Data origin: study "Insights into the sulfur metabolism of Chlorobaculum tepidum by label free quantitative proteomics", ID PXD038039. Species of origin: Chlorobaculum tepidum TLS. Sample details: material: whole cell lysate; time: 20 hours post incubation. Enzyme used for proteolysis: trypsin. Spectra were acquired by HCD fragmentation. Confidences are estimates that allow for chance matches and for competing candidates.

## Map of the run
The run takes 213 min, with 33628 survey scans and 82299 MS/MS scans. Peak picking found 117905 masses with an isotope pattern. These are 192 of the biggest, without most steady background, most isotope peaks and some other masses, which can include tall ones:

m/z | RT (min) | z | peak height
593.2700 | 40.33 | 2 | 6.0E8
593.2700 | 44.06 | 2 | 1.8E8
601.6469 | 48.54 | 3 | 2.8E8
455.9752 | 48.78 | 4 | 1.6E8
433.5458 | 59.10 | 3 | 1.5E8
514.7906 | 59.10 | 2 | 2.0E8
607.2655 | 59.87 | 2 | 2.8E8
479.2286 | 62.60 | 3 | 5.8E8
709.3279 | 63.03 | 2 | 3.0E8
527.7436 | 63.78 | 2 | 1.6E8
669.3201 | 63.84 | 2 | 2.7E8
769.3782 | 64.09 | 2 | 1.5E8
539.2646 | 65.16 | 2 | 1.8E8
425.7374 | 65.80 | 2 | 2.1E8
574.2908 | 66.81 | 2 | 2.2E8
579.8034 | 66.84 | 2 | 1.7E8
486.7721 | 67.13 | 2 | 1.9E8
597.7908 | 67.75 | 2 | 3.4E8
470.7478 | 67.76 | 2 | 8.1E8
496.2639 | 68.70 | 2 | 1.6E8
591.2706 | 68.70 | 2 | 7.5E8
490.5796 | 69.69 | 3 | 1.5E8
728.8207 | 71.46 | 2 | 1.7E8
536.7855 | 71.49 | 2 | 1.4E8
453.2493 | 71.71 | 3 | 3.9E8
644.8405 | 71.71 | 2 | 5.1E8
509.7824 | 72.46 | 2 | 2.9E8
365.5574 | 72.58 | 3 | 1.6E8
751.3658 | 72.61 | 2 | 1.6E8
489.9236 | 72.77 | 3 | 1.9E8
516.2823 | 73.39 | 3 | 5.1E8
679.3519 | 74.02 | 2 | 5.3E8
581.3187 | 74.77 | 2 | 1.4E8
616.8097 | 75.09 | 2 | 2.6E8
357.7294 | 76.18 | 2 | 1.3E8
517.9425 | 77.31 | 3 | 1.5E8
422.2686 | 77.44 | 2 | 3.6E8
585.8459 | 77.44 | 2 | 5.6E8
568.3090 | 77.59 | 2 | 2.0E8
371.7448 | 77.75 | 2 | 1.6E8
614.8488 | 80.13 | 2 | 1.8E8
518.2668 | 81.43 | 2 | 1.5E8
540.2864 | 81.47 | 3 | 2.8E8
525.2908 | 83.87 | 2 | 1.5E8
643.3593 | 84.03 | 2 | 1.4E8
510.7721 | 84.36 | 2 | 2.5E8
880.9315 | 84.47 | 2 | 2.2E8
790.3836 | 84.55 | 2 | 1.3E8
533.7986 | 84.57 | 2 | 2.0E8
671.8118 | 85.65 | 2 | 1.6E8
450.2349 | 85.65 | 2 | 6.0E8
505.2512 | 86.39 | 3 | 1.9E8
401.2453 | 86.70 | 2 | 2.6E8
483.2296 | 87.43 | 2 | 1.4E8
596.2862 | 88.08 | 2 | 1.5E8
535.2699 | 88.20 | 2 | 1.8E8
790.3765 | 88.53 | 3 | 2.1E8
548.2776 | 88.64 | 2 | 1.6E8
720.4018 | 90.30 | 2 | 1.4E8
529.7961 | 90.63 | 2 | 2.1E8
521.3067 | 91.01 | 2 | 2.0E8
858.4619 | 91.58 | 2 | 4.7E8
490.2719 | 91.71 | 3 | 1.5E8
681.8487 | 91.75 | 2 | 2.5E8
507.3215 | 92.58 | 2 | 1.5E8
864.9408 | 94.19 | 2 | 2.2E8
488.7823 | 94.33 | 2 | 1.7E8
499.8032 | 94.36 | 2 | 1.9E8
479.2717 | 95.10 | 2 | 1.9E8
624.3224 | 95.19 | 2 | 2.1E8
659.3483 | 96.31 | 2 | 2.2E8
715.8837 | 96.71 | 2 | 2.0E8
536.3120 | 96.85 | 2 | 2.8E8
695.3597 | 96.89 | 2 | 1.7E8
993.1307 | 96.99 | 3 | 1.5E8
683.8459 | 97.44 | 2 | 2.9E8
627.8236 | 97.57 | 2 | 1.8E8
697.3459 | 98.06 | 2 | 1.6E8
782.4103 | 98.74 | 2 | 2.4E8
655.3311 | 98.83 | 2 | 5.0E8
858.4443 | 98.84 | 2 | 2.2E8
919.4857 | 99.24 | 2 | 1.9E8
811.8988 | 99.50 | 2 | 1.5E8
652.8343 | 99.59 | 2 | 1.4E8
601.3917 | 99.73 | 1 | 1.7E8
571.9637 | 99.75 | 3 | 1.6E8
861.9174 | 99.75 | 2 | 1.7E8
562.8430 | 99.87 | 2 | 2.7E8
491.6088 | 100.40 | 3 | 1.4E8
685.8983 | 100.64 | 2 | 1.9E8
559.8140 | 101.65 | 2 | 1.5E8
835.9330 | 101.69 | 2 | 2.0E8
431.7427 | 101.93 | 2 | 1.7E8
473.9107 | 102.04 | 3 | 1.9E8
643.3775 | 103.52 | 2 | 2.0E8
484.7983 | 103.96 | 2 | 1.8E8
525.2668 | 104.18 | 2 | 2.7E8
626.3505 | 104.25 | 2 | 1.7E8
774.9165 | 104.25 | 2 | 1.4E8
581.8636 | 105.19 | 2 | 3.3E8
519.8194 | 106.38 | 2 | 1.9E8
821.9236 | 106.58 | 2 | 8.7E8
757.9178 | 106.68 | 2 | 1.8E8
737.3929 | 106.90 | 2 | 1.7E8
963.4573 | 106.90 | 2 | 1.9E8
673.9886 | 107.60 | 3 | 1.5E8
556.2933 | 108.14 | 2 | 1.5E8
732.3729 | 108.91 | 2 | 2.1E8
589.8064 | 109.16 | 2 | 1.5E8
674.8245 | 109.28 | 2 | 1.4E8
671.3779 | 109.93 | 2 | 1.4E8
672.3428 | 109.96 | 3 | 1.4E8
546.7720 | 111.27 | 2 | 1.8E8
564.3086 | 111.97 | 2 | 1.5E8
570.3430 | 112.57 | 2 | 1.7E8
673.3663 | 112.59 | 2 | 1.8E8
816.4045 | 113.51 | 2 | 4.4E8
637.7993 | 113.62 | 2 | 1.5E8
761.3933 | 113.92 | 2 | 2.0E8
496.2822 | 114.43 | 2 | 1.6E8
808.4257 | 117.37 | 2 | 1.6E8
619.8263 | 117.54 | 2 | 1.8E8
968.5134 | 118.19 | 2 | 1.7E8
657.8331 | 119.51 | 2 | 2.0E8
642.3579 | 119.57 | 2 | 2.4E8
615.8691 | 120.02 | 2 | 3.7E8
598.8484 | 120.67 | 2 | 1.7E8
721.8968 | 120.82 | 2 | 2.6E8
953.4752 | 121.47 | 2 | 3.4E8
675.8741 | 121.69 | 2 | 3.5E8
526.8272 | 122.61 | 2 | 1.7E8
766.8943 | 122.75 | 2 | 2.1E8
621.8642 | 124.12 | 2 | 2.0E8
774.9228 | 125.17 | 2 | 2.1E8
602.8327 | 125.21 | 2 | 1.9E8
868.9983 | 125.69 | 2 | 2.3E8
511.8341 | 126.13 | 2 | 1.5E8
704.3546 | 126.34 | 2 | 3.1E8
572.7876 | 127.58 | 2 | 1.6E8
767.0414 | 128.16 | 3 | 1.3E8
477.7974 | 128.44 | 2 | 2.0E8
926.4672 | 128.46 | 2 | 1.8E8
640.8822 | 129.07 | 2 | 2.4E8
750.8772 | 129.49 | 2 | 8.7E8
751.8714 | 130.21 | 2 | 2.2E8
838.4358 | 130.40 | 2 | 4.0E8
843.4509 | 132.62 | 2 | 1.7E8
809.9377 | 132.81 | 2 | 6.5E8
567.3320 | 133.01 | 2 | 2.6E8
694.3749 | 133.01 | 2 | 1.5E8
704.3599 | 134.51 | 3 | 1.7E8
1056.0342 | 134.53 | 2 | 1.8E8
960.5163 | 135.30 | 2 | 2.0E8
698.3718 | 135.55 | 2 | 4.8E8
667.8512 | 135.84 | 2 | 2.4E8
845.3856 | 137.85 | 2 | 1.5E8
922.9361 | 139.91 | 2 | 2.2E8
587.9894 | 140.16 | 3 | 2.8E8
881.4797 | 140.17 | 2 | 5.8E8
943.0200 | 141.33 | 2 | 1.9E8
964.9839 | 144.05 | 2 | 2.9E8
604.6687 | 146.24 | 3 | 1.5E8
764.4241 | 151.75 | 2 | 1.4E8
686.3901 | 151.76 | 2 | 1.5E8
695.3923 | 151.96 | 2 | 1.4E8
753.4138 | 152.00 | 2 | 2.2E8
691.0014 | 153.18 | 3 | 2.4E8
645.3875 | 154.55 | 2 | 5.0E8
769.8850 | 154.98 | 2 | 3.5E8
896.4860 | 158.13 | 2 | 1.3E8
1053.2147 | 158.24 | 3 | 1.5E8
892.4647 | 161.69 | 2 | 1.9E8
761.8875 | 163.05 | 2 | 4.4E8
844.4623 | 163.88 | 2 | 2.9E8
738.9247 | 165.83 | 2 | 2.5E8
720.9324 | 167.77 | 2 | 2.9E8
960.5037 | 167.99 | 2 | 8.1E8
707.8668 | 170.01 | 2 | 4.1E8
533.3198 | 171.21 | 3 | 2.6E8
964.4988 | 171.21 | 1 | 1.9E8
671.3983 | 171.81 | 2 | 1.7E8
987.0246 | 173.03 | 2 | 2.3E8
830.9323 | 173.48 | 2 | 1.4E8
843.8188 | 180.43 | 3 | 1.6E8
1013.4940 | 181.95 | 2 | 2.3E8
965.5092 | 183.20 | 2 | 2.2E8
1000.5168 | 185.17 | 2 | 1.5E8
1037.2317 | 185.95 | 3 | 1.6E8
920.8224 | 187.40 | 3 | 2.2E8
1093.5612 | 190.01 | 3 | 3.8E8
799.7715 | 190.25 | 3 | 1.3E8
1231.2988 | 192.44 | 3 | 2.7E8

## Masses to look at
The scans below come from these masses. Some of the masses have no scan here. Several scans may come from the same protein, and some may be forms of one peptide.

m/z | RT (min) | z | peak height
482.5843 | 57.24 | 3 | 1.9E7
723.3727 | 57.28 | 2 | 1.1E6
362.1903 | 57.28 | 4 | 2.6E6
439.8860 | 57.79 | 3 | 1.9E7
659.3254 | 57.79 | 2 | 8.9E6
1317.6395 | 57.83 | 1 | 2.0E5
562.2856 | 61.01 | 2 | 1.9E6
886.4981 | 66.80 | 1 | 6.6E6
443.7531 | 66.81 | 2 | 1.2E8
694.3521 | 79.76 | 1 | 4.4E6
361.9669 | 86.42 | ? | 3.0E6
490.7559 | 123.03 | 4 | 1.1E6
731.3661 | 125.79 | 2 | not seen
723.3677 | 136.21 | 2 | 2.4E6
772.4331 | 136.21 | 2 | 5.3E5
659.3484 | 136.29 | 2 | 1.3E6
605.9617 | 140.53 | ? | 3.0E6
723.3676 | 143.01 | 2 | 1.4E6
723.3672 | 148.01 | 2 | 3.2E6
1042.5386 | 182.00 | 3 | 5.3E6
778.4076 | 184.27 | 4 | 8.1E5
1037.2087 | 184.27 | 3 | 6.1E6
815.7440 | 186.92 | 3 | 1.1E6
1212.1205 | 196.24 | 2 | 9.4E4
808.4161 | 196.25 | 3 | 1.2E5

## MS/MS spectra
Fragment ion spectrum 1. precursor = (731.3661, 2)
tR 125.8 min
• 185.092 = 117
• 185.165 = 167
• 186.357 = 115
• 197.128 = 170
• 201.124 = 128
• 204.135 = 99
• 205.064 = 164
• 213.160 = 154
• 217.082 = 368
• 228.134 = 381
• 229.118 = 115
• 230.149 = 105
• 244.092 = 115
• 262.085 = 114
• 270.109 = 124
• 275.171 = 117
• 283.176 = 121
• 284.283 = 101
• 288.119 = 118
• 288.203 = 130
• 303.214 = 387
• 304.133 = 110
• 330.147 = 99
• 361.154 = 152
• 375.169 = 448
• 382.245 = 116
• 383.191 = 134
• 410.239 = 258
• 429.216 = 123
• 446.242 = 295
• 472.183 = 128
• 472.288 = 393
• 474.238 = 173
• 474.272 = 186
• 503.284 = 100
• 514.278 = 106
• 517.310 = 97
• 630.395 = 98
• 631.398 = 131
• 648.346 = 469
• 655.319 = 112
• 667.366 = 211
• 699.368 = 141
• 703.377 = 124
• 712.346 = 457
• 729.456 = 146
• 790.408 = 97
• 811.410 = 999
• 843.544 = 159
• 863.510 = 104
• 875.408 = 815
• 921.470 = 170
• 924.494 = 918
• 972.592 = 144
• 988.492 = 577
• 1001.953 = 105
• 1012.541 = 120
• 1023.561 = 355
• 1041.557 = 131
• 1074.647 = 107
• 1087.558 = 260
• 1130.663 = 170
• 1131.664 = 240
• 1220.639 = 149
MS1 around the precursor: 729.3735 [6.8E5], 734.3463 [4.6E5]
Peaks accounted for:
- y5, 655.32
- y6, 712.35
- y7, 875.41
- y8, 988.49
- y9, 1087.56
- b3, 228.13
- b4, 375.17
- b5, 474.24
- y6-CH4SO, 648.35
- y7-CH4SO, 811.41
- y8-CH4SO, 924.49
- y9-CH4SO, 1023.56
- b5-CH4SO, 410.24
- a5, 446.24
- precursor-CH4SO++, 699.37
- int. GGM[Oxidation], 262.09
- int. GM[Oxidation]V, 304.13
- int. GGM[Oxidation]V, 361.15
Potential peptides:
* LGGM[Oxidation]VLYGIM[Oxidation]GYR, 99%

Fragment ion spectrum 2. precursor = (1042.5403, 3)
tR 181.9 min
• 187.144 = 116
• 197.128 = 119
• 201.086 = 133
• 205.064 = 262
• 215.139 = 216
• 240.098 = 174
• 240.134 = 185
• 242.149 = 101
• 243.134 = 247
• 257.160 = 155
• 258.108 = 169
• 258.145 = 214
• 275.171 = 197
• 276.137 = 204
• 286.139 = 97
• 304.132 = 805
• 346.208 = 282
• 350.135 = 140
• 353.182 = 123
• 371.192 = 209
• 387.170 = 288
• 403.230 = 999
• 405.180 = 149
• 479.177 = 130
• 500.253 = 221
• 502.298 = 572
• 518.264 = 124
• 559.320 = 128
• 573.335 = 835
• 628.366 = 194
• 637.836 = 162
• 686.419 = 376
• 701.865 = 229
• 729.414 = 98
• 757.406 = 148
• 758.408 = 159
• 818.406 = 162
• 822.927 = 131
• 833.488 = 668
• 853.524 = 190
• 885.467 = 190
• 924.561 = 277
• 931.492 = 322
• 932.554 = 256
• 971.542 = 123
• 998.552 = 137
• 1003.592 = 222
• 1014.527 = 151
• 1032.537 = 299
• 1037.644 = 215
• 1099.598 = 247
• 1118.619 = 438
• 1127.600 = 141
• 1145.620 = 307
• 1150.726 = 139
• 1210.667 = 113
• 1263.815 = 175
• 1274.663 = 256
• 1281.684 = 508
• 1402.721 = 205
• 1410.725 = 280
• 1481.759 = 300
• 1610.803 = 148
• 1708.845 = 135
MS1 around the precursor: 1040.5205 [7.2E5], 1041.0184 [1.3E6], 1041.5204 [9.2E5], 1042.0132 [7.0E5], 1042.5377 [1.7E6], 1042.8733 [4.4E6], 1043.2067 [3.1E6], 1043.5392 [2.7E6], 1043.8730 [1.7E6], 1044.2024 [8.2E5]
Peaks accounted for:
- y2, 275.17
- y3, 346.21
- y4, 403.23
- y5, 502.30
- y6, 573.34
- y7, 686.42
- y8, 833.49
- y9, 932.55
- y10, 1003.59
- y11, 1118.62
- y12, 1281.68
- y13, 1410.73
- y14, 1481.76
- y15, 1610.80
- b2, 205.06
- b3, 304.13
- b4, 405.18
- b5, 518.26
- b8, 818.41
- b9, 931.49
- b10, 1032.54
- b11, 1145.62
- b12, 1274.66
- b12++, 637.84
- b13, 1402.72
- b13++, 701.87
- b14++, 758.41
- b15++, 822.93
- y2-H2O, 257.16
- y2-NH3, 258.15
- b3-CH4SO, 240.13
- b4-H2O, 387.17
- b5-H2O, 500.25
- b10-H2O, 1014.53
- b12-CH4SO, 1210.67
- a3, 276.14
- int. TI-CO, 187.14
- int. TI-H2O, 197.13
- int. EA, 201.09
- int. TI, 215.14
- int. EQ-H2O, 240.10
- int. QL, 242.15
- int. LE, 243.13
- int. EQ, 258.11
- int. DAV, 286.14
- int. YDA, 350.14
- int. LEQ-H2O, 353.18
- int. LEQ, 371.19
- int. AEYD, 479.18
Potential peptides:
* M[Oxidation]GVTIGKDITLEQLEAEYDAVFIAVGAQK, 99%

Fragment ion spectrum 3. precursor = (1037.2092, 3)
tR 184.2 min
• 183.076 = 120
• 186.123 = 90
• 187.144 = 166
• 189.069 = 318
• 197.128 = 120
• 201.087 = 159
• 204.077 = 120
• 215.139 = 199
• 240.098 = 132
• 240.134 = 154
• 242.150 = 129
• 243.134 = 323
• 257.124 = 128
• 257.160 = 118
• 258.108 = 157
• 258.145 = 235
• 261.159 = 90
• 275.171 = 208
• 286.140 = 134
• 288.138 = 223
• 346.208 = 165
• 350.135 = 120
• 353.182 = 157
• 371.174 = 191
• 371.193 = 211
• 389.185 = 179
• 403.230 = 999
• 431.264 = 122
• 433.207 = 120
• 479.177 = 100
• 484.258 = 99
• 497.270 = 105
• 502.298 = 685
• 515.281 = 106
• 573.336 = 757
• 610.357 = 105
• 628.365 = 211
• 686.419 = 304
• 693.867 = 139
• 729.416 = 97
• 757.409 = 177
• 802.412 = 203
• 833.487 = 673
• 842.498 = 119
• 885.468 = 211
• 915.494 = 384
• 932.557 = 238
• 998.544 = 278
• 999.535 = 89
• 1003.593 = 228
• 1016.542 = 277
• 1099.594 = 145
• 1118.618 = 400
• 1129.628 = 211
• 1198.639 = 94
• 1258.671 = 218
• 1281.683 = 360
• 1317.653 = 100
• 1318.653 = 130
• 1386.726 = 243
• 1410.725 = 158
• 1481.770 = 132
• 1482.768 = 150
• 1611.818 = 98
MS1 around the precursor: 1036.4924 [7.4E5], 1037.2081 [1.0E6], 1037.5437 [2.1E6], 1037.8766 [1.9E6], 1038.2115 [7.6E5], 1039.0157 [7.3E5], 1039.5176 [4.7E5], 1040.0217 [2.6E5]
Compared with scan 2, this peptide measures about 15.99 Da lighter. Shared peaks include scan 2's y7, y8, y9, y10, y11, y12, y13 and y14. Shifted by that mass: that scan's b2 to 189.07, b3 to 288.14, b4 to 389.19, b8 to 802.41, b9 to 915.49.
Peaks accounted for:
- y2, 275.17
- y3, 346.21
- y4, 403.23
- y5, 502.30
- y6, 573.34
- y7, 686.42
- y8, 833.49
- y9, 932.56
- y10, 1003.59
- y11, 1118.62
- y12, 1281.68
- y13, 1410.73
- y14, 1481.77
- b2, 189.07
- b3, 288.14
- b4, 389.19
- b8, 802.41
- b9, 915.49
- b10, 1016.54
- b11, 1129.63
- b12, 1258.67
- b13, 1386.73
- b13++, 693.87
- y2-H2O, 257.16
- y2-NH3, 258.15
- b4-H2O, 371.17
- b5-H2O, 484.26
- b15-NH3, 1611.82
- int. EA-H2O, 183.08
- int. GK, 186.12
- int. TI-CO, 187.14
- int. TI-H2O, 197.13
- int. EA, 201.09
- int. TI, 215.14
- int. EQ-H2O, 240.10
- int. QL, 242.15
- int. LE, 243.13
- int. GAQ, 257.12
- int. EQ, 258.11
- int. FI, 261.16
- int. DAV, 286.14
- int. YDA, 350.14
- int. LEQ-H2O, 353.18
- int. LEQ, 371.19
- int. AVFI, 431.26
- int. DAVF, 433.21
- int. AEYD, 479.18
- y14 M+1, 1482.77
Potential peptides:
* MGVTIGKDITLEQLEAEYDAVFIAVGAQK, 99%

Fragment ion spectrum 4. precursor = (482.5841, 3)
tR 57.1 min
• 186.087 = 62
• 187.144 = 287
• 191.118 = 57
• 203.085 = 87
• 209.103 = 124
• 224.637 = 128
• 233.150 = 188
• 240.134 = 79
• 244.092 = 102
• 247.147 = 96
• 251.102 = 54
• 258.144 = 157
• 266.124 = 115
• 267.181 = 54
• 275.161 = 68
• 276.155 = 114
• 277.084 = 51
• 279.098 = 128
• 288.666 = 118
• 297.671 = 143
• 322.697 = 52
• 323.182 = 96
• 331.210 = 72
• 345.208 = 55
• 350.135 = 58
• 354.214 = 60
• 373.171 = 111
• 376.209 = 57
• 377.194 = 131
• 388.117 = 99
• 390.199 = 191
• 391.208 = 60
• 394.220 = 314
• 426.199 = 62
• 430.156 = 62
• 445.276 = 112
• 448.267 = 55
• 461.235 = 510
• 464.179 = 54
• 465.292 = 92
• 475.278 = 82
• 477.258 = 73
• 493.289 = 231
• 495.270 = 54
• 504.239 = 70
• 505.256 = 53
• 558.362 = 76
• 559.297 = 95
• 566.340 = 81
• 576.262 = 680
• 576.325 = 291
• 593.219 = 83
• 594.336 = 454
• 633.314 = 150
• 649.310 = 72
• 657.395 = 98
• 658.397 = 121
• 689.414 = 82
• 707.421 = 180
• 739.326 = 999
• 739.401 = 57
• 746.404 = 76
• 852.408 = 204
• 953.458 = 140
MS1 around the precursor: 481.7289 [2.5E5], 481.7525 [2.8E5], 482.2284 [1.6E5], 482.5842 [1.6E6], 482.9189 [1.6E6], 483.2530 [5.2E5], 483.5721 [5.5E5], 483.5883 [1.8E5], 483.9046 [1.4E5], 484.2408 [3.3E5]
Peaks accounted for:
- y2, 276.16
- y3, 390.20
- y4, 461.24
- y5, 576.26
- y6, 739.33
- y7, 852.41
- y8, 953.46
- b3, 323.18
- b4, 394.22
- b5, 493.29
- b5++, 247.15
- b6, 594.34
- b6++, 297.67
- b7, 707.42
- b7++, 354.21
- y2-H2O, 258.14
- y3-NH3, 373.17
- b4-H2O, 376.21
- b4-NH3, 377.19
- b5-H2O, 475.28
- b6-H2O, 576.33
- b6-H2O++, 288.67
- b7-H2O, 689.41
- b7-H2O++, 345.21
- a5, 465.29
- a6, 566.34
- int. AN, 186.09
- int. HA, 209.10
- int. NE, 244.09
- int. YD-CO, 251.10
- int. GHA, 266.12
- int. YD, 279.10
- int. YDA, 350.14
- int. DANE, 430.16
- int. YDAN, 464.18
Potential peptides:
* KGHAVTIYDANEK, 99%

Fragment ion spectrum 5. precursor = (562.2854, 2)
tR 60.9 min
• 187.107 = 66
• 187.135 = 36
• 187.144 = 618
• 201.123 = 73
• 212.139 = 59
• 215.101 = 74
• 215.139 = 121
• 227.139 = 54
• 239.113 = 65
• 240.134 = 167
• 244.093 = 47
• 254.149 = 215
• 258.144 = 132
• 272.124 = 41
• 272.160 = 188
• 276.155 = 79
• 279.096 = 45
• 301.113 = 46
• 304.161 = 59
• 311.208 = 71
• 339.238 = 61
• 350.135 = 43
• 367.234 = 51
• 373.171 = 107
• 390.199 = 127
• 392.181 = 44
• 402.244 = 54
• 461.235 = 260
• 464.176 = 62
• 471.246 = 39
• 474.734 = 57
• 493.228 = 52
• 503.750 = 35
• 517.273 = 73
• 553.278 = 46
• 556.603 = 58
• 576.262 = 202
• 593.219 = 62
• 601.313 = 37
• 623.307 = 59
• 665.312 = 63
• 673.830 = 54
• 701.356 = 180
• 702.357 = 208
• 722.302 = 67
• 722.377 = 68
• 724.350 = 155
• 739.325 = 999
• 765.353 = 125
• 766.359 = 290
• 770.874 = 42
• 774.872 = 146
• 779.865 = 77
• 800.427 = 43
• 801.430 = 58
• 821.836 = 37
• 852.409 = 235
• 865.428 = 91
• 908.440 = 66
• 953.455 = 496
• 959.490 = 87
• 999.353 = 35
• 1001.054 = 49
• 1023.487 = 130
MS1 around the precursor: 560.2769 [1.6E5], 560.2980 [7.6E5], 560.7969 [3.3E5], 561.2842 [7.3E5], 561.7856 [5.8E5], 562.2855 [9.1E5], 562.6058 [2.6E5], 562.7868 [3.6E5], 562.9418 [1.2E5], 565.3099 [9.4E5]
Relative to scan 4, this peptide measures about 322.17 Da lighter. The peaks in common include that scan's y2, y3, y4, y5, y6, y7 and y8. Moved by the same mass: that scan's b6 to 272.16 (b3 here).
Peaks accounted for:
- y2, 276.16
- y3, 390.20
- y4, 461.24
- y5, 576.26
- y6, 739.33
- y7, 852.41
- y8, 953.46
- b3, 272.16
- y2-H2O, 258.14
- y3-NH3, 373.17
- y6-NH3, 722.30
- b3-H2O, 254.15
- b4-H2O, 367.23
- precursor-H2O++, 553.28
- int. TI-CO, 187.14
- int. VT, 201.12
- int. TI, 215.14
- int. NE, 244.09
- int. YD, 279.10
- int. DAN, 301.11
- int. YDA, 350.14
- int. IYD, 392.18
- int. YDAN, 464.18
- int. TIYD, 493.23
Potential peptides:
* AVTIYDANEK, 99%

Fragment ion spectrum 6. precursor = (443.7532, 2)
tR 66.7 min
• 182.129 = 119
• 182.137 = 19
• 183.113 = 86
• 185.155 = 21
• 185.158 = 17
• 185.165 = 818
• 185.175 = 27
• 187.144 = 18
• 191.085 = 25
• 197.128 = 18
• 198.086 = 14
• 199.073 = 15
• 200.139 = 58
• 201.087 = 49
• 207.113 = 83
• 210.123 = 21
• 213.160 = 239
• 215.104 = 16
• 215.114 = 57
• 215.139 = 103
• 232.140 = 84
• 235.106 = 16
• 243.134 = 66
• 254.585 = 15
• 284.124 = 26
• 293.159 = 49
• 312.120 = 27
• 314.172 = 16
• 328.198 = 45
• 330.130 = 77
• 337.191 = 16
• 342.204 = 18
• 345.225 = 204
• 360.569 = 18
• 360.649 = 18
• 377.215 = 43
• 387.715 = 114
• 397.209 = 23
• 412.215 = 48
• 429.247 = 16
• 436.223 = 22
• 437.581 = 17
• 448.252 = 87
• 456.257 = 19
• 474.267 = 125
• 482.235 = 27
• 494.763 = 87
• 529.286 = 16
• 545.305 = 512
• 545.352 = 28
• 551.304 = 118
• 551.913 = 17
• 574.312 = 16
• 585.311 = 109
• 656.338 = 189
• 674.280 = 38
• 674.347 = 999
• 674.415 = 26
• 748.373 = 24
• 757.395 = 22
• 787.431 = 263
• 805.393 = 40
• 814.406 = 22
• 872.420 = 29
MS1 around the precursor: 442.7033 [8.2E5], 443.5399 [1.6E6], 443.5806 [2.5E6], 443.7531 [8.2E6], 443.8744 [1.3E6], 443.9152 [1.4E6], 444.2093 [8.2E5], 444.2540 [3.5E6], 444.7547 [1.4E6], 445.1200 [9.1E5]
Peaks accounted for:
- y2, 232.14
- y3, 345.23
- y4, 474.27
- y5, 545.31
- y6, 674.35
- y7, 787.43
- b2, 213.16
- b3, 342.20
- y2-NH3, 215.11
- y3-NH3, 328.20
- y4-H2O, 456.26
- y6-H2O, 656.34
- a2, 185.17
- int. EA, 201.09
- int. LE-CO, 215.14
- int. LE, 243.13
- int. EAE-H2O, 312.12
- int. LEA, 314.17
- int. EAE, 330.13
Potential peptides:
* VLEAEIGR, 99%
Looks chimeric with: MSFGTGYHATTR [z=3] - y3 377.22, y4 448.25, y5 585.31, y6 748.37, y7 805.39

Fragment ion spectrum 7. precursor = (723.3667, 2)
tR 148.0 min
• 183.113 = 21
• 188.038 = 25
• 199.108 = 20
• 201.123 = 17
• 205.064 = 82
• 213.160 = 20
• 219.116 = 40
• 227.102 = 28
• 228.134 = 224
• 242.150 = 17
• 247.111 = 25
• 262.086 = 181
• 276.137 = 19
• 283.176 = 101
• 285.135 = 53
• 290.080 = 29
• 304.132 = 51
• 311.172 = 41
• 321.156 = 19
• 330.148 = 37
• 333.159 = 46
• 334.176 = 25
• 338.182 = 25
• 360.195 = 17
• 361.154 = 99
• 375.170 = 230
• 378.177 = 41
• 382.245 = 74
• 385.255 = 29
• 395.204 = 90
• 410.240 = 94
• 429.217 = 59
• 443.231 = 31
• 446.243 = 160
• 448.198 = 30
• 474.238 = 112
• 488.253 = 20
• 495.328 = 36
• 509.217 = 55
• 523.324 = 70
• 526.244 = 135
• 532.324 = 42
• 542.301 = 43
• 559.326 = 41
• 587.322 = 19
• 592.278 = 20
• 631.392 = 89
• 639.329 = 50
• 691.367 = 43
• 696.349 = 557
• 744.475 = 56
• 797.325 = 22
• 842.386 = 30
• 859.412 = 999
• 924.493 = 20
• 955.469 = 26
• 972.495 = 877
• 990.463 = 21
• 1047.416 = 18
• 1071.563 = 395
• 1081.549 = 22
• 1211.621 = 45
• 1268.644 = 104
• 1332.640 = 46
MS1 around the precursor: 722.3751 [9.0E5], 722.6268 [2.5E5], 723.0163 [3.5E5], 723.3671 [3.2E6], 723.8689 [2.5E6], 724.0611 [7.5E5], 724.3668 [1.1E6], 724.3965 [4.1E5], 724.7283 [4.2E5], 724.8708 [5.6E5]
Relative to scan 1, this peptide measures about 16.00 Da lighter. Shared peaks include scan 1's b3, b4 and b5. Shifted by that mass: scan 1's y5 to 639.33, y6 to 696.35, y7 to 859.41, y8 to 972.50, y9 to 1071.56.
Peaks accounted for:
- y2, 338.18
- y3, 395.20
- y4, 526.24
- y5, 639.33
- y6, 696.35
- y7, 859.41
- y8, 972.50
- y9, 1071.56
- y12, 1332.64
- b3, 228.13
- b4, 375.17
- b5, 474.24
- b6, 587.32
- y2-NH3, 321.16
- y3-NH3, 378.18
- y4-NH3, 509.22
- y7-NH3, 842.39
- y8-NH3, 955.47
- y11-CH4SO, 1211.62
- y12-CH4SO, 1268.64
- b4-CH4SO, 311.17
- b5-CH4SO, 410.24
- b6-CH4SO, 523.32
- a5, 446.24
- a6, 559.33
- precursor-CH4SO++, 691.37
- int. GM[Oxidation], 205.06
- int. VL, 213.16
- int. M[Oxidation]V-CO, 219.12
- int. M[Oxidation]V, 247.11
- int. GGM[Oxidation], 262.09
- int. GM[Oxidation]V, 304.13
- int. LYG, 334.18
- int. M[Oxidation]VL, 360.20
- int. GGM[Oxidation]V, 361.15
Potential peptides:
* LGGM[Oxidation]VLYGIMGYR, 99%

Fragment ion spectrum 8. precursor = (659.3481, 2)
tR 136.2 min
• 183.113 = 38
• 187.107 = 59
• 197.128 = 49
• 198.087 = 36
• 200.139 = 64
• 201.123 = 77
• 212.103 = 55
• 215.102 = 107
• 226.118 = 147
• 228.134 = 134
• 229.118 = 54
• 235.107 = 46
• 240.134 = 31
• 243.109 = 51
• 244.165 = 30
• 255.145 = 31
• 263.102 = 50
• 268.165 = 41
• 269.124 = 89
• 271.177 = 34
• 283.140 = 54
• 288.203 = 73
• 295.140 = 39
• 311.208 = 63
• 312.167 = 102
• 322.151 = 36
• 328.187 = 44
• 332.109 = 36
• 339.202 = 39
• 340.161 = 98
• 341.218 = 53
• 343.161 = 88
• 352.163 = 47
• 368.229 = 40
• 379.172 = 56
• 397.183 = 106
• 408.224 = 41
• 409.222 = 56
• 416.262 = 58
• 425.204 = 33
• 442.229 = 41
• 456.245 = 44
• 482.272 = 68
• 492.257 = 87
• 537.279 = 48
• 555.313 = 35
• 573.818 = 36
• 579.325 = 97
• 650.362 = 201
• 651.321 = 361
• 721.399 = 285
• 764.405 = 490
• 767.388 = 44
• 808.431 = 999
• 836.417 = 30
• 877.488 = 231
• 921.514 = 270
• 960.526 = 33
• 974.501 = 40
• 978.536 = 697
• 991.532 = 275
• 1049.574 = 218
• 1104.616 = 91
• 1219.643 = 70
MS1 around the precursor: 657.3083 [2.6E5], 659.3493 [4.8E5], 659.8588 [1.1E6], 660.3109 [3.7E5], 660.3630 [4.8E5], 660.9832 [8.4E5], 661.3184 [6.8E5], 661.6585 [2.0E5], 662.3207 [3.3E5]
Peaks accounted for:
- y2, 288.20
- y3, 416.26
- y4, 579.33
- y5, 650.36
- y6, 721.40
- y7, 808.43
- y8, 921.51
- y9, 978.54
- y10, 1049.57
- y11++, 573.82
- b4, 269.12
- b5, 340.16
- b6, 397.18
- y2-NH3, 271.18
- y9-H2O, 960.53
- b5-H2O, 322.15
- b6-H2O, 379.17
- b7-H2O, 492.26
- a5, 312.17
- int. LS-H2O, 183.11
- int. LS, 201.12
- int. GGP, 212.10
- int. GPA, 226.12
- int. AY, 235.11
- int. GGPA, 283.14
- int. PAGL, 339.20
Potential peptides:
* GGGPAGLSAAYQLR, 99%

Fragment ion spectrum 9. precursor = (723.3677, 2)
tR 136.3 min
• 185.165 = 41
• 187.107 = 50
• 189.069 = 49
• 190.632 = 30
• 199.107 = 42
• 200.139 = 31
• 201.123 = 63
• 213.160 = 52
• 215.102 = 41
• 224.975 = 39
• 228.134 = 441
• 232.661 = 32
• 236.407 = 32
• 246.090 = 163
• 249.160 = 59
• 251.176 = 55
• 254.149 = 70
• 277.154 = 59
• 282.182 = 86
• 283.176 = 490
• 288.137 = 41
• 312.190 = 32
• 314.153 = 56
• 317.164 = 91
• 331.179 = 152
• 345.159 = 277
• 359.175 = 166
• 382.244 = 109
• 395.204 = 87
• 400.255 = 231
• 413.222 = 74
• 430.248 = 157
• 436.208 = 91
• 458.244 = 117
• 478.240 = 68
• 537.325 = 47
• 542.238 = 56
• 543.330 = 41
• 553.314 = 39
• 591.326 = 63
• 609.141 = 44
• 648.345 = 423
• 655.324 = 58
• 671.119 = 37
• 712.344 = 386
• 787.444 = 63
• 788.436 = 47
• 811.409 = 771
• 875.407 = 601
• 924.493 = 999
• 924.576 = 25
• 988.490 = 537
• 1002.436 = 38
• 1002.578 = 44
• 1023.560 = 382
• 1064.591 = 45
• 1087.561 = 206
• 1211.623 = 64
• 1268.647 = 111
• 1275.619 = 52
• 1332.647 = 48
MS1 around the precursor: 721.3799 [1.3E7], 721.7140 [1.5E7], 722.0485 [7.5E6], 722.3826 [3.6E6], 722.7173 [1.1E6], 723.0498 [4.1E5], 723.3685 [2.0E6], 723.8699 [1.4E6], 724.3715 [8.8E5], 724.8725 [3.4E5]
Same precursor as scan 7, but 12 min earlier. A modification may sit on another residue here, which would move the fragments between the two sites. Shared peaks include that scan's b3, y3 and y12.
Peaks accounted for:
- y3, 395.20
- y4, 542.24
- y5, 655.32
- y6, 712.34
- y7, 875.41
- y8, 988.49
- y9, 1087.56
- y11, 1275.62
- y12, 1332.65
- b3, 228.13
- b4, 359.18
- b5, 458.24
- y4-CH4SO, 478.24
- y5-CH4SO, 591.33
- y6-CH4SO, 648.35
- y7-CH4SO, 811.41
- y8-CH4SO, 924.49
- y9-CH4SO, 1023.56
- y11-CH4SO, 1211.62
- y12-CH4SO, 1268.65
- b6-H2O, 553.31
- a3, 200.14
- a4, 331.18
- a5, 430.25
- int. GGM, 246.09
- int. GMV, 288.14
- int. GGMV, 345.16
Potential peptides:
* LGGMVLYGIM[Oxidation]GYR, 99%

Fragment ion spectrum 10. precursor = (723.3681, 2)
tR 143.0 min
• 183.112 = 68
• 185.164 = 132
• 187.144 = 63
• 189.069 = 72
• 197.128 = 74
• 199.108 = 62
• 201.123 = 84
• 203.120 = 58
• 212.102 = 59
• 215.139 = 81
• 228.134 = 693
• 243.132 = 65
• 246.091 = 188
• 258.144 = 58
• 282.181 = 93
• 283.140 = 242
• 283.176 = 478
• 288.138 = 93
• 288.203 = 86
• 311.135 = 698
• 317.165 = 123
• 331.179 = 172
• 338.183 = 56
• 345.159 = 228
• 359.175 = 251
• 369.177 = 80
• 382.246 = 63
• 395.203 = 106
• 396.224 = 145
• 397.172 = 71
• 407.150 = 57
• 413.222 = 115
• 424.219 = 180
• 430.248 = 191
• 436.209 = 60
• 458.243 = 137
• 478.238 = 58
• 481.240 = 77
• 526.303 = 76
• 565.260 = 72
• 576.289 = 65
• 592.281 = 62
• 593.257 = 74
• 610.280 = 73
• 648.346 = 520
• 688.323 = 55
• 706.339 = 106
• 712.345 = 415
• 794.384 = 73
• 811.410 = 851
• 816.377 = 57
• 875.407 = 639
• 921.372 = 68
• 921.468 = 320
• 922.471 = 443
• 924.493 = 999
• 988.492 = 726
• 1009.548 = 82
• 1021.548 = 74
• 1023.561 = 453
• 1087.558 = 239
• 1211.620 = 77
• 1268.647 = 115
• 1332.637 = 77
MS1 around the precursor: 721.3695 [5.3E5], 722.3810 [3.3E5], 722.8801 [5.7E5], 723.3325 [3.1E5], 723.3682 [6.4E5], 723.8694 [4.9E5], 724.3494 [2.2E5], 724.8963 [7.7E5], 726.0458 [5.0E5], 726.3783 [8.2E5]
Same precursor as scan 9, but 7 min later. Recurring here: that scan's b4, b5, y3, y6, y7, y8, y9 and y12.
Peaks accounted for:
- y2, 338.18
- y3, 395.20
- y6, 712.35
- y7, 875.41
- y8, 988.49
- y9, 1087.56
- y12, 1332.64
- b3, 228.13
- b4, 359.18
- b5, 458.24
- y4-CH4SO, 478.24
- y6-CH4SO, 648.35
- y7-CH4SO, 811.41
- y8-CH4SO, 924.49
- y9-CH4SO, 1023.56
- y11-CH4SO, 1211.62
- y12-CH4SO, 1268.65
- a4, 331.18
- a5, 430.25
- int. GGM, 246.09
- int. GMV, 288.14
- int. GGMV, 345.16
Potential peptides:
* LGGMVLYGIM[Oxidation]GYR, 99%

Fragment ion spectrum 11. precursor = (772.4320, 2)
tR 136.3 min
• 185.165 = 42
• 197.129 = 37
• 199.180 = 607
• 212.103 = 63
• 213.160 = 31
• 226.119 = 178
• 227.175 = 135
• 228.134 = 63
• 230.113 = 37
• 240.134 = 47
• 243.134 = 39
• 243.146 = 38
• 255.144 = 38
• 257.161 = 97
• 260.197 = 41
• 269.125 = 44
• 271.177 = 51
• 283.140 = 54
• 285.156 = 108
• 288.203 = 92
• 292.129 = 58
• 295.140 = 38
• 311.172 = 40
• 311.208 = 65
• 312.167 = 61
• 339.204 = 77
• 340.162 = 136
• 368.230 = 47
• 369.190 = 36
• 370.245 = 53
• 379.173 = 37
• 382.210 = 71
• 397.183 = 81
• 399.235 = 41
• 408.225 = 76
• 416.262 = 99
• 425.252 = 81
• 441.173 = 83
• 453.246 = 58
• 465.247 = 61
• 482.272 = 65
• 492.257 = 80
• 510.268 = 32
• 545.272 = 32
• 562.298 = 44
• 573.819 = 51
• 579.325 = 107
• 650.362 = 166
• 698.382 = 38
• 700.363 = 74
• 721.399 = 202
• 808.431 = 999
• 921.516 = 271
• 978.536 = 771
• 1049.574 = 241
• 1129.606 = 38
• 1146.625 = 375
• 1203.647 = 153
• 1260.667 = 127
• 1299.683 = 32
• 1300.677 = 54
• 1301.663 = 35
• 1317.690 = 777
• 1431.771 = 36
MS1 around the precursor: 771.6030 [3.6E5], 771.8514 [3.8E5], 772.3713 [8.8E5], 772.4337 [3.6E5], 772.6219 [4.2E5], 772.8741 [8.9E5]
Relative to scan 8, this peptide measures about 226.17 Da heavier. Recurring here: scan 8's y4, y5, y6, y7, y8, y9, y10 and y11++.
Peaks accounted for:
- y2, 288.20
- y3, 416.26
- y4, 579.33
- y5, 650.36
- y6, 721.40
- y7, 808.43
- y8, 921.52
- y9, 978.54
- y10, 1049.57
- y11, 1146.63
- y11++, 573.82
- y12, 1203.65
- y13, 1260.67
- y14, 1317.69
- b2, 227.18
- y2-NH3, 271.18
- y3-NH3, 399.24
- y4-NH3, 562.30
- y11-NH3, 1129.61
- y14-H2O, 1299.68
- a2, 199.18
- int. GGP, 212.10
- int. GPA, 226.12
- int. IGG, 228.13
- int. SAA, 230.11
- int. GGGP, 269.13
- int. GGPA, 283.14
- int. IGGG, 285.16
- int. YQ, 292.13
- int. PAGL, 339.20
Potential peptides:
* IIGGGPAGLSAAYQLR, 99%

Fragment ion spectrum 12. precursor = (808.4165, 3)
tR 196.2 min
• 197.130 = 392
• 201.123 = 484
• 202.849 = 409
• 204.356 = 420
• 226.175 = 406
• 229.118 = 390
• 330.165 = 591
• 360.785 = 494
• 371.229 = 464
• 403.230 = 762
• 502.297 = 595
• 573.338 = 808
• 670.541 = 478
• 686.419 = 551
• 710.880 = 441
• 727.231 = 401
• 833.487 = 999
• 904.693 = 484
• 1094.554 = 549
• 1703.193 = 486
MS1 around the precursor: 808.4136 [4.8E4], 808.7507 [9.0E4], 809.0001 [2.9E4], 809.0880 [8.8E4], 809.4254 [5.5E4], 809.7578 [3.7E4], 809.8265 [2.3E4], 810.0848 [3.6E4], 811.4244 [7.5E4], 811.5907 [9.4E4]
Compared with scan 3, the neutral mass is about 686.38 Da lighter. The peaks in common include scan 3's y4, y5, y6, y7 and y8. Moved by the same mass: scan 3's b9 to 229.12 (b2 here), b10 to 330.17 (b3 here).
Peaks accounted for:
- y4, 403.23
- y5, 502.30
- y6, 573.34
- y7, 686.42
- y8, 833.49
- b2, 229.12
- b3, 330.17
- a2, 201.12
Potential peptides:
* DITLEQLEAEYDAVFIAVGAQK, 90%

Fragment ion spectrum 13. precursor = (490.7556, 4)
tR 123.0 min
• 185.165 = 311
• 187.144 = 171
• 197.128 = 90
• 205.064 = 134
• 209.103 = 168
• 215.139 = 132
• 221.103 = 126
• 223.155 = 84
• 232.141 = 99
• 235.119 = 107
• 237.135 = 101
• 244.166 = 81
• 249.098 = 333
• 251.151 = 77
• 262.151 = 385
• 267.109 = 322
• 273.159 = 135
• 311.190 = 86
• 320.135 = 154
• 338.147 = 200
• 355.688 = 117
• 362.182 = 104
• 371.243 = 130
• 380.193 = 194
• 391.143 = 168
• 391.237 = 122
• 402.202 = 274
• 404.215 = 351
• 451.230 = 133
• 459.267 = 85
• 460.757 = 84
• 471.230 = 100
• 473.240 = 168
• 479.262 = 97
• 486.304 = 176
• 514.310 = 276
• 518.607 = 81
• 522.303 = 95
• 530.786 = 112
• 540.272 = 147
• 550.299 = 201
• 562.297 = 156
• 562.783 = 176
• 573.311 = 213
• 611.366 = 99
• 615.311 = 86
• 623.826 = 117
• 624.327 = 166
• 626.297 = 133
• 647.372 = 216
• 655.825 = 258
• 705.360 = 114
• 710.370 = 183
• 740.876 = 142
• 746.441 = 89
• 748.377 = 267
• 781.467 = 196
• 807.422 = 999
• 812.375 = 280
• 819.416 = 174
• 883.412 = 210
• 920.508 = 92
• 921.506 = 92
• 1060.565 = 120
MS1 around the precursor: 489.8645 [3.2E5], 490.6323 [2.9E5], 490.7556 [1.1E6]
Peaks accounted for:
- y2, 232.14
- y4, 459.27
- y5, 573.31
- y6, 710.37
- y6++, 355.69
- y7, 807.42
- y7++, 404.22
- y8, 920.51
- y8++, 460.76
- y10++, 562.78
- y11++, 655.83
- y12++, 705.36
- y13++, 740.88
- b4, 479.26
- b5, 550.30
- y10-CH4SO, 1060.57
- y10-CH4SO++, 530.79
- y11-CH4SO++, 623.83
- a2, 185.17
- a5, 522.30
- int. EHA-H2O, 320.14
- int. EHA, 338.15
- int. IEH-H2O, 362.18
- int. IEH, 380.19
- int. WGM[Oxidation], 391.14
- int. IEHA, 451.23
- y11-CH4SO++ M+1, 624.33
- y8 M+1, 921.51
Potential peptides:
* VIEHAVWGM[Oxidation]LPHNNLGR at M+1, 90%

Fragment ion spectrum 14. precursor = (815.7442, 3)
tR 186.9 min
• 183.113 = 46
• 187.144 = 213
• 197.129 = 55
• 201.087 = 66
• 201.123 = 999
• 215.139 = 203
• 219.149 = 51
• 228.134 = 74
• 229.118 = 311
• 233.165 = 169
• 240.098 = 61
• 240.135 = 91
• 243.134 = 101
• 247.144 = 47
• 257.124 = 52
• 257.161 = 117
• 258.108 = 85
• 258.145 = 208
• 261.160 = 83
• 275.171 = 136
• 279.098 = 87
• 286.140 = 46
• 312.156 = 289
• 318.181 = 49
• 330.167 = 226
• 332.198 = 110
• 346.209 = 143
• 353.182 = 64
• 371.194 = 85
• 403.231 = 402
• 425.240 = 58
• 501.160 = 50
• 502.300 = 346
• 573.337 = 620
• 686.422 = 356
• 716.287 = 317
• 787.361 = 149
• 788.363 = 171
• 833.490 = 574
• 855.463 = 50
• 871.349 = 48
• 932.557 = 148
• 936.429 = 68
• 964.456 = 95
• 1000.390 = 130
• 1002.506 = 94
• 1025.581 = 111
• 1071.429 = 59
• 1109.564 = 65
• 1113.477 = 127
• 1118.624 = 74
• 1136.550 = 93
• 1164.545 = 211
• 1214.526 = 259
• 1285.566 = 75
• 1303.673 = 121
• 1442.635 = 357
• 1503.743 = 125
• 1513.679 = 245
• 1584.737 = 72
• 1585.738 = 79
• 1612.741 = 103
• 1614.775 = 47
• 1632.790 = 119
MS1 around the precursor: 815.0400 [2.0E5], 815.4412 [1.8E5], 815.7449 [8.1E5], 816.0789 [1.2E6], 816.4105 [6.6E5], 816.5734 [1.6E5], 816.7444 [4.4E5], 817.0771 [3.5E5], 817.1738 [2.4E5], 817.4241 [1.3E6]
Compared with scan 12, the neutral mass is about 21.98 Da heavier. Recurring here: scan 12's b2, b3, y4, y5, y6, y7 and y8.
Peaks accounted for:
- y2, 275.17
- y3, 346.21
- y4, 403.23
- y5, 502.30
- y6, 573.34
- y7, 686.42
- y8, 833.49
- y9, 932.56
- y11, 1118.62
- y14, 1503.74
- y15, 1632.79
- b2, 229.12
- b3, 330.17
- b10, 1164.55
- b12, 1442.64
- b13, 1513.68
- b14, 1612.74
- y2-H2O, 257.16
- y2-NH3, 258.15
- y15-H2O, 1614.78
- b3-H2O, 312.16
- b4-H2O, 425.24
- a2, 201.12
- a10, 1136.55
- a14, 1584.74
- int. IT-CO, 187.14
- int. IT-H2O, 197.13
- int. EA, 201.09
- int. IT, 215.14
- int. VF-CO, 219.15
- int. AVG, 228.13
- int. FI-CO, 233.17
- int. EQ-H2O, 240.10
- int. LE, 243.13
- int. VF, 247.14
- int. GAQ, 257.12
- int. EQ, 258.11
- int. FI, 261.16
- int. YD, 279.10
- int. DAV, 286.14
- int. AVF, 318.18
- int. FIA, 332.20
- int. LEQ-H2O, 353.18
- int. LEQ, 371.19
- int. AE[Cation:Na]YD, 501.16
- a14 M+1, 1585.74
Potential peptides:
* DITLEQLEAEYDAVFIAVGAQK and a sodium ion in place of a proton (+21.982 Da), position not fixed by the fragments, 90%

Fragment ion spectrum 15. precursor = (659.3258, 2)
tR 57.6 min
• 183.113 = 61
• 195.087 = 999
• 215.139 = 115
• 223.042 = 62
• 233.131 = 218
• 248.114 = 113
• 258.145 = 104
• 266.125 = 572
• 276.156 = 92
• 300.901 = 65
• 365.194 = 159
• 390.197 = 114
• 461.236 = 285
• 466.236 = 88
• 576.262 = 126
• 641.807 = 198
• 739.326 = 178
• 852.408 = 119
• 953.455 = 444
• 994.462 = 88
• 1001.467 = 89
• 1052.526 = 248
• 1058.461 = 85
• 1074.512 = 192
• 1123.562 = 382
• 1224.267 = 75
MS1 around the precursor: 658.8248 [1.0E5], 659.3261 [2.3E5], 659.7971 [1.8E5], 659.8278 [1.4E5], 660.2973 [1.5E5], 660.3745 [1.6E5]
Against scan 4, this peptide measures about 128.09 Da lighter. Recurring here: that scan's y2, y3, y4, y5, y6, y7 and y8. Moved by the same mass: scan 4's b3 to 195.09 (b2 here), b4 to 266.13 (b3 here), b5 to 365.19 (b4 here), b6 to 466.24 (b5 here).
Peaks accounted for:
- y2, 276.16
- y3, 390.20
- y4, 461.24
- y5, 576.26
- y6, 739.33
- y7, 852.41
- y8, 953.46
- y9, 1052.53
- y10, 1123.56
- b2, 195.09
- b3, 266.13
- b4, 365.19
- b5, 466.24
- y2-H2O, 258.15
- b3-H2O, 248.11
- int. TI, 215.14
Potential peptides:
* GHAVTIYDANEK, 99%

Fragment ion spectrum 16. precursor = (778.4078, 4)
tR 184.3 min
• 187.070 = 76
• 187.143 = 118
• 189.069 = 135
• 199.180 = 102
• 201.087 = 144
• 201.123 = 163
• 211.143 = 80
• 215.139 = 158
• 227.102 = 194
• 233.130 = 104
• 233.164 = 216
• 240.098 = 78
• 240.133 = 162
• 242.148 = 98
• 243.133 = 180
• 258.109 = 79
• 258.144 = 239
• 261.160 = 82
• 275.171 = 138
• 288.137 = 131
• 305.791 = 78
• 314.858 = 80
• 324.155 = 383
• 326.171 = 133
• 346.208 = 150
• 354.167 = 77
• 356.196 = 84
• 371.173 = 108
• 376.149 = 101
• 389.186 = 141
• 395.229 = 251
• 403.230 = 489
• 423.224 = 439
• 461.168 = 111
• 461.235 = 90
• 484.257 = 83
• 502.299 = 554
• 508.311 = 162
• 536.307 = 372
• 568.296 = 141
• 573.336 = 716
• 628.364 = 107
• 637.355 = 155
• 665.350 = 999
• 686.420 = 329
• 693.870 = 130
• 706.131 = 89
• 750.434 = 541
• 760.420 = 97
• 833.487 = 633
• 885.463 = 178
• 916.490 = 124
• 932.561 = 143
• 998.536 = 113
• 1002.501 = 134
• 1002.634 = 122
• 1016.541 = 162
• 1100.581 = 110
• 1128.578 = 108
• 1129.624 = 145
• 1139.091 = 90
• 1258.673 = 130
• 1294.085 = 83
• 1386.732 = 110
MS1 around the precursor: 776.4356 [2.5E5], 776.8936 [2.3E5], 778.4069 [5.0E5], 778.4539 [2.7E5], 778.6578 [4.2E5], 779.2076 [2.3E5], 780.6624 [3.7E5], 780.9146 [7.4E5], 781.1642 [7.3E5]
Peaks accounted for:
- y2, 275.17
- y3, 346.21
- y4, 403.23
- y5, 502.30
- y6, 573.34
- y7, 686.42
- y8, 833.49
- y9, 932.56
- b2, 189.07
- b3, 288.14
- b4, 389.19
- b10, 1016.54
- b11, 1129.62
- b12, 1258.67
- b13, 1386.73
- b13++, 693.87
- y2-NH3, 258.14
- b4-H2O, 371.17
- b5-H2O, 484.26
- b10-H2O, 998.54
Potential peptides:
* MGVTIGKDITLEQLEAEYDAVFIAVGAQK at M+1, 99%

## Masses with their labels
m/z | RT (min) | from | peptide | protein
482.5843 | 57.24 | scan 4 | KGHAVTIYDANEK | Iron-sulfur cluster-binding protein, gltD family (Q8KAB6)
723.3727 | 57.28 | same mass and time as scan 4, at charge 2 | KGHAVTIYDANEK | Iron-sulfur cluster-binding protein, gltD family (Q8KAB6)
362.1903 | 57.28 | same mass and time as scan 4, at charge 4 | KGHAVTIYDANEK | Iron-sulfur cluster-binding protein, gltD family (Q8KAB6)
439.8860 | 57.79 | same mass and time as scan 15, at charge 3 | GHAVTIYDANEK | Iron-sulfur cluster-binding protein, gltD family (Q8KAB6)
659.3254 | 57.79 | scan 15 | GHAVTIYDANEK | Iron-sulfur cluster-binding protein, gltD family (Q8KAB6)
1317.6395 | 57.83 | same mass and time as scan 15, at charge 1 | GHAVTIYDANEK | Iron-sulfur cluster-binding protein, gltD family (Q8KAB6)
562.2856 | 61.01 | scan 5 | AVTIYDANEK | Iron-sulfur cluster-binding protein, gltD family (Q8KAB6)
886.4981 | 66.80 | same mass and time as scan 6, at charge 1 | VLEAEIGR | Iron-sulfur cluster-binding protein, gltD family (Q8KAB6)
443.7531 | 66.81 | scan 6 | VLEAEIGR | Iron-sulfur cluster-binding protein, gltD family (Q8KAB6)
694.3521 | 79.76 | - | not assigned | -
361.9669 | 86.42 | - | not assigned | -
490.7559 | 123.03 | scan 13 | VIEHAVWGM[Oxidation]LPHNNLGR at M+1 | rplM
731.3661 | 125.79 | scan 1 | LGGM[Oxidation]VLYGIM[Oxidation]GYR | Iron-sulfur cluster-binding protein, gltD family (Q8KAB6)
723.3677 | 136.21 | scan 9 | LGGMVLYGIM[Oxidation]GYR | Iron-sulfur cluster-binding protein, gltD family (Q8KAB6)
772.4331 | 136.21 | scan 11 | IIGGGPAGLSAAYQLR | Iron-sulfur cluster-binding protein, gltD family (Q8KAB6)
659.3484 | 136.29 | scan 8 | GGGPAGLSAAYQLR | Iron-sulfur cluster-binding protein, gltD family (Q8KAB6)
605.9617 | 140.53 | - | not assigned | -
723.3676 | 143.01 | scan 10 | LGGMVLYGIM[Oxidation]GYR | Iron-sulfur cluster-binding protein, gltD family (Q8KAB6)
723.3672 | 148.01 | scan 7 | LGGM[Oxidation]VLYGIMGYR | Iron-sulfur cluster-binding protein, gltD family (Q8KAB6)
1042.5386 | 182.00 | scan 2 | M[Oxidation]GVTIGKDITLEQLEAEYDAVFIAVGAQK | Iron-sulfur cluster-binding protein, gltD family (Q8KAB6)
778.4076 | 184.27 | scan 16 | MGVTIGKDITLEQLEAEYDAVFIAVGAQK at M+1 | Iron-sulfur cluster-binding protein, gltD family (Q8KAB6)
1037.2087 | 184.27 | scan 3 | MGVTIGKDITLEQLEAEYDAVFIAVGAQK | Iron-sulfur cluster-binding protein, gltD family (Q8KAB6)
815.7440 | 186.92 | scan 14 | DITLEQLEAEYDAVFIAVGAQK + a sodium ion in place of a proton (+21.982 Da) (site open) | Iron-sulfur cluster-binding protein, gltD family (Q8KAB6)
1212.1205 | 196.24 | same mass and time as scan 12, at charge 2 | DITLEQLEAEYDAVFIAVGAQK | Iron-sulfur cluster-binding protein, gltD family (Q8KAB6)
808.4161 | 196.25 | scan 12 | DITLEQLEAEYDAVFIAVGAQK | Iron-sulfur cluster-binding protein, gltD family (Q8KAB6)

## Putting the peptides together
- Scans 1, 2, 3, 4, 5, 6, 7, 8, 9, 10, 11, 12, 14, 15 and 16: 9 peptides of Iron-sulfur cluster-binding protein, gltD family (CT2247, Q8KAB6). These scans cover residues 147-162, 164-189, 194-201 and 211-239 of its 577 residues.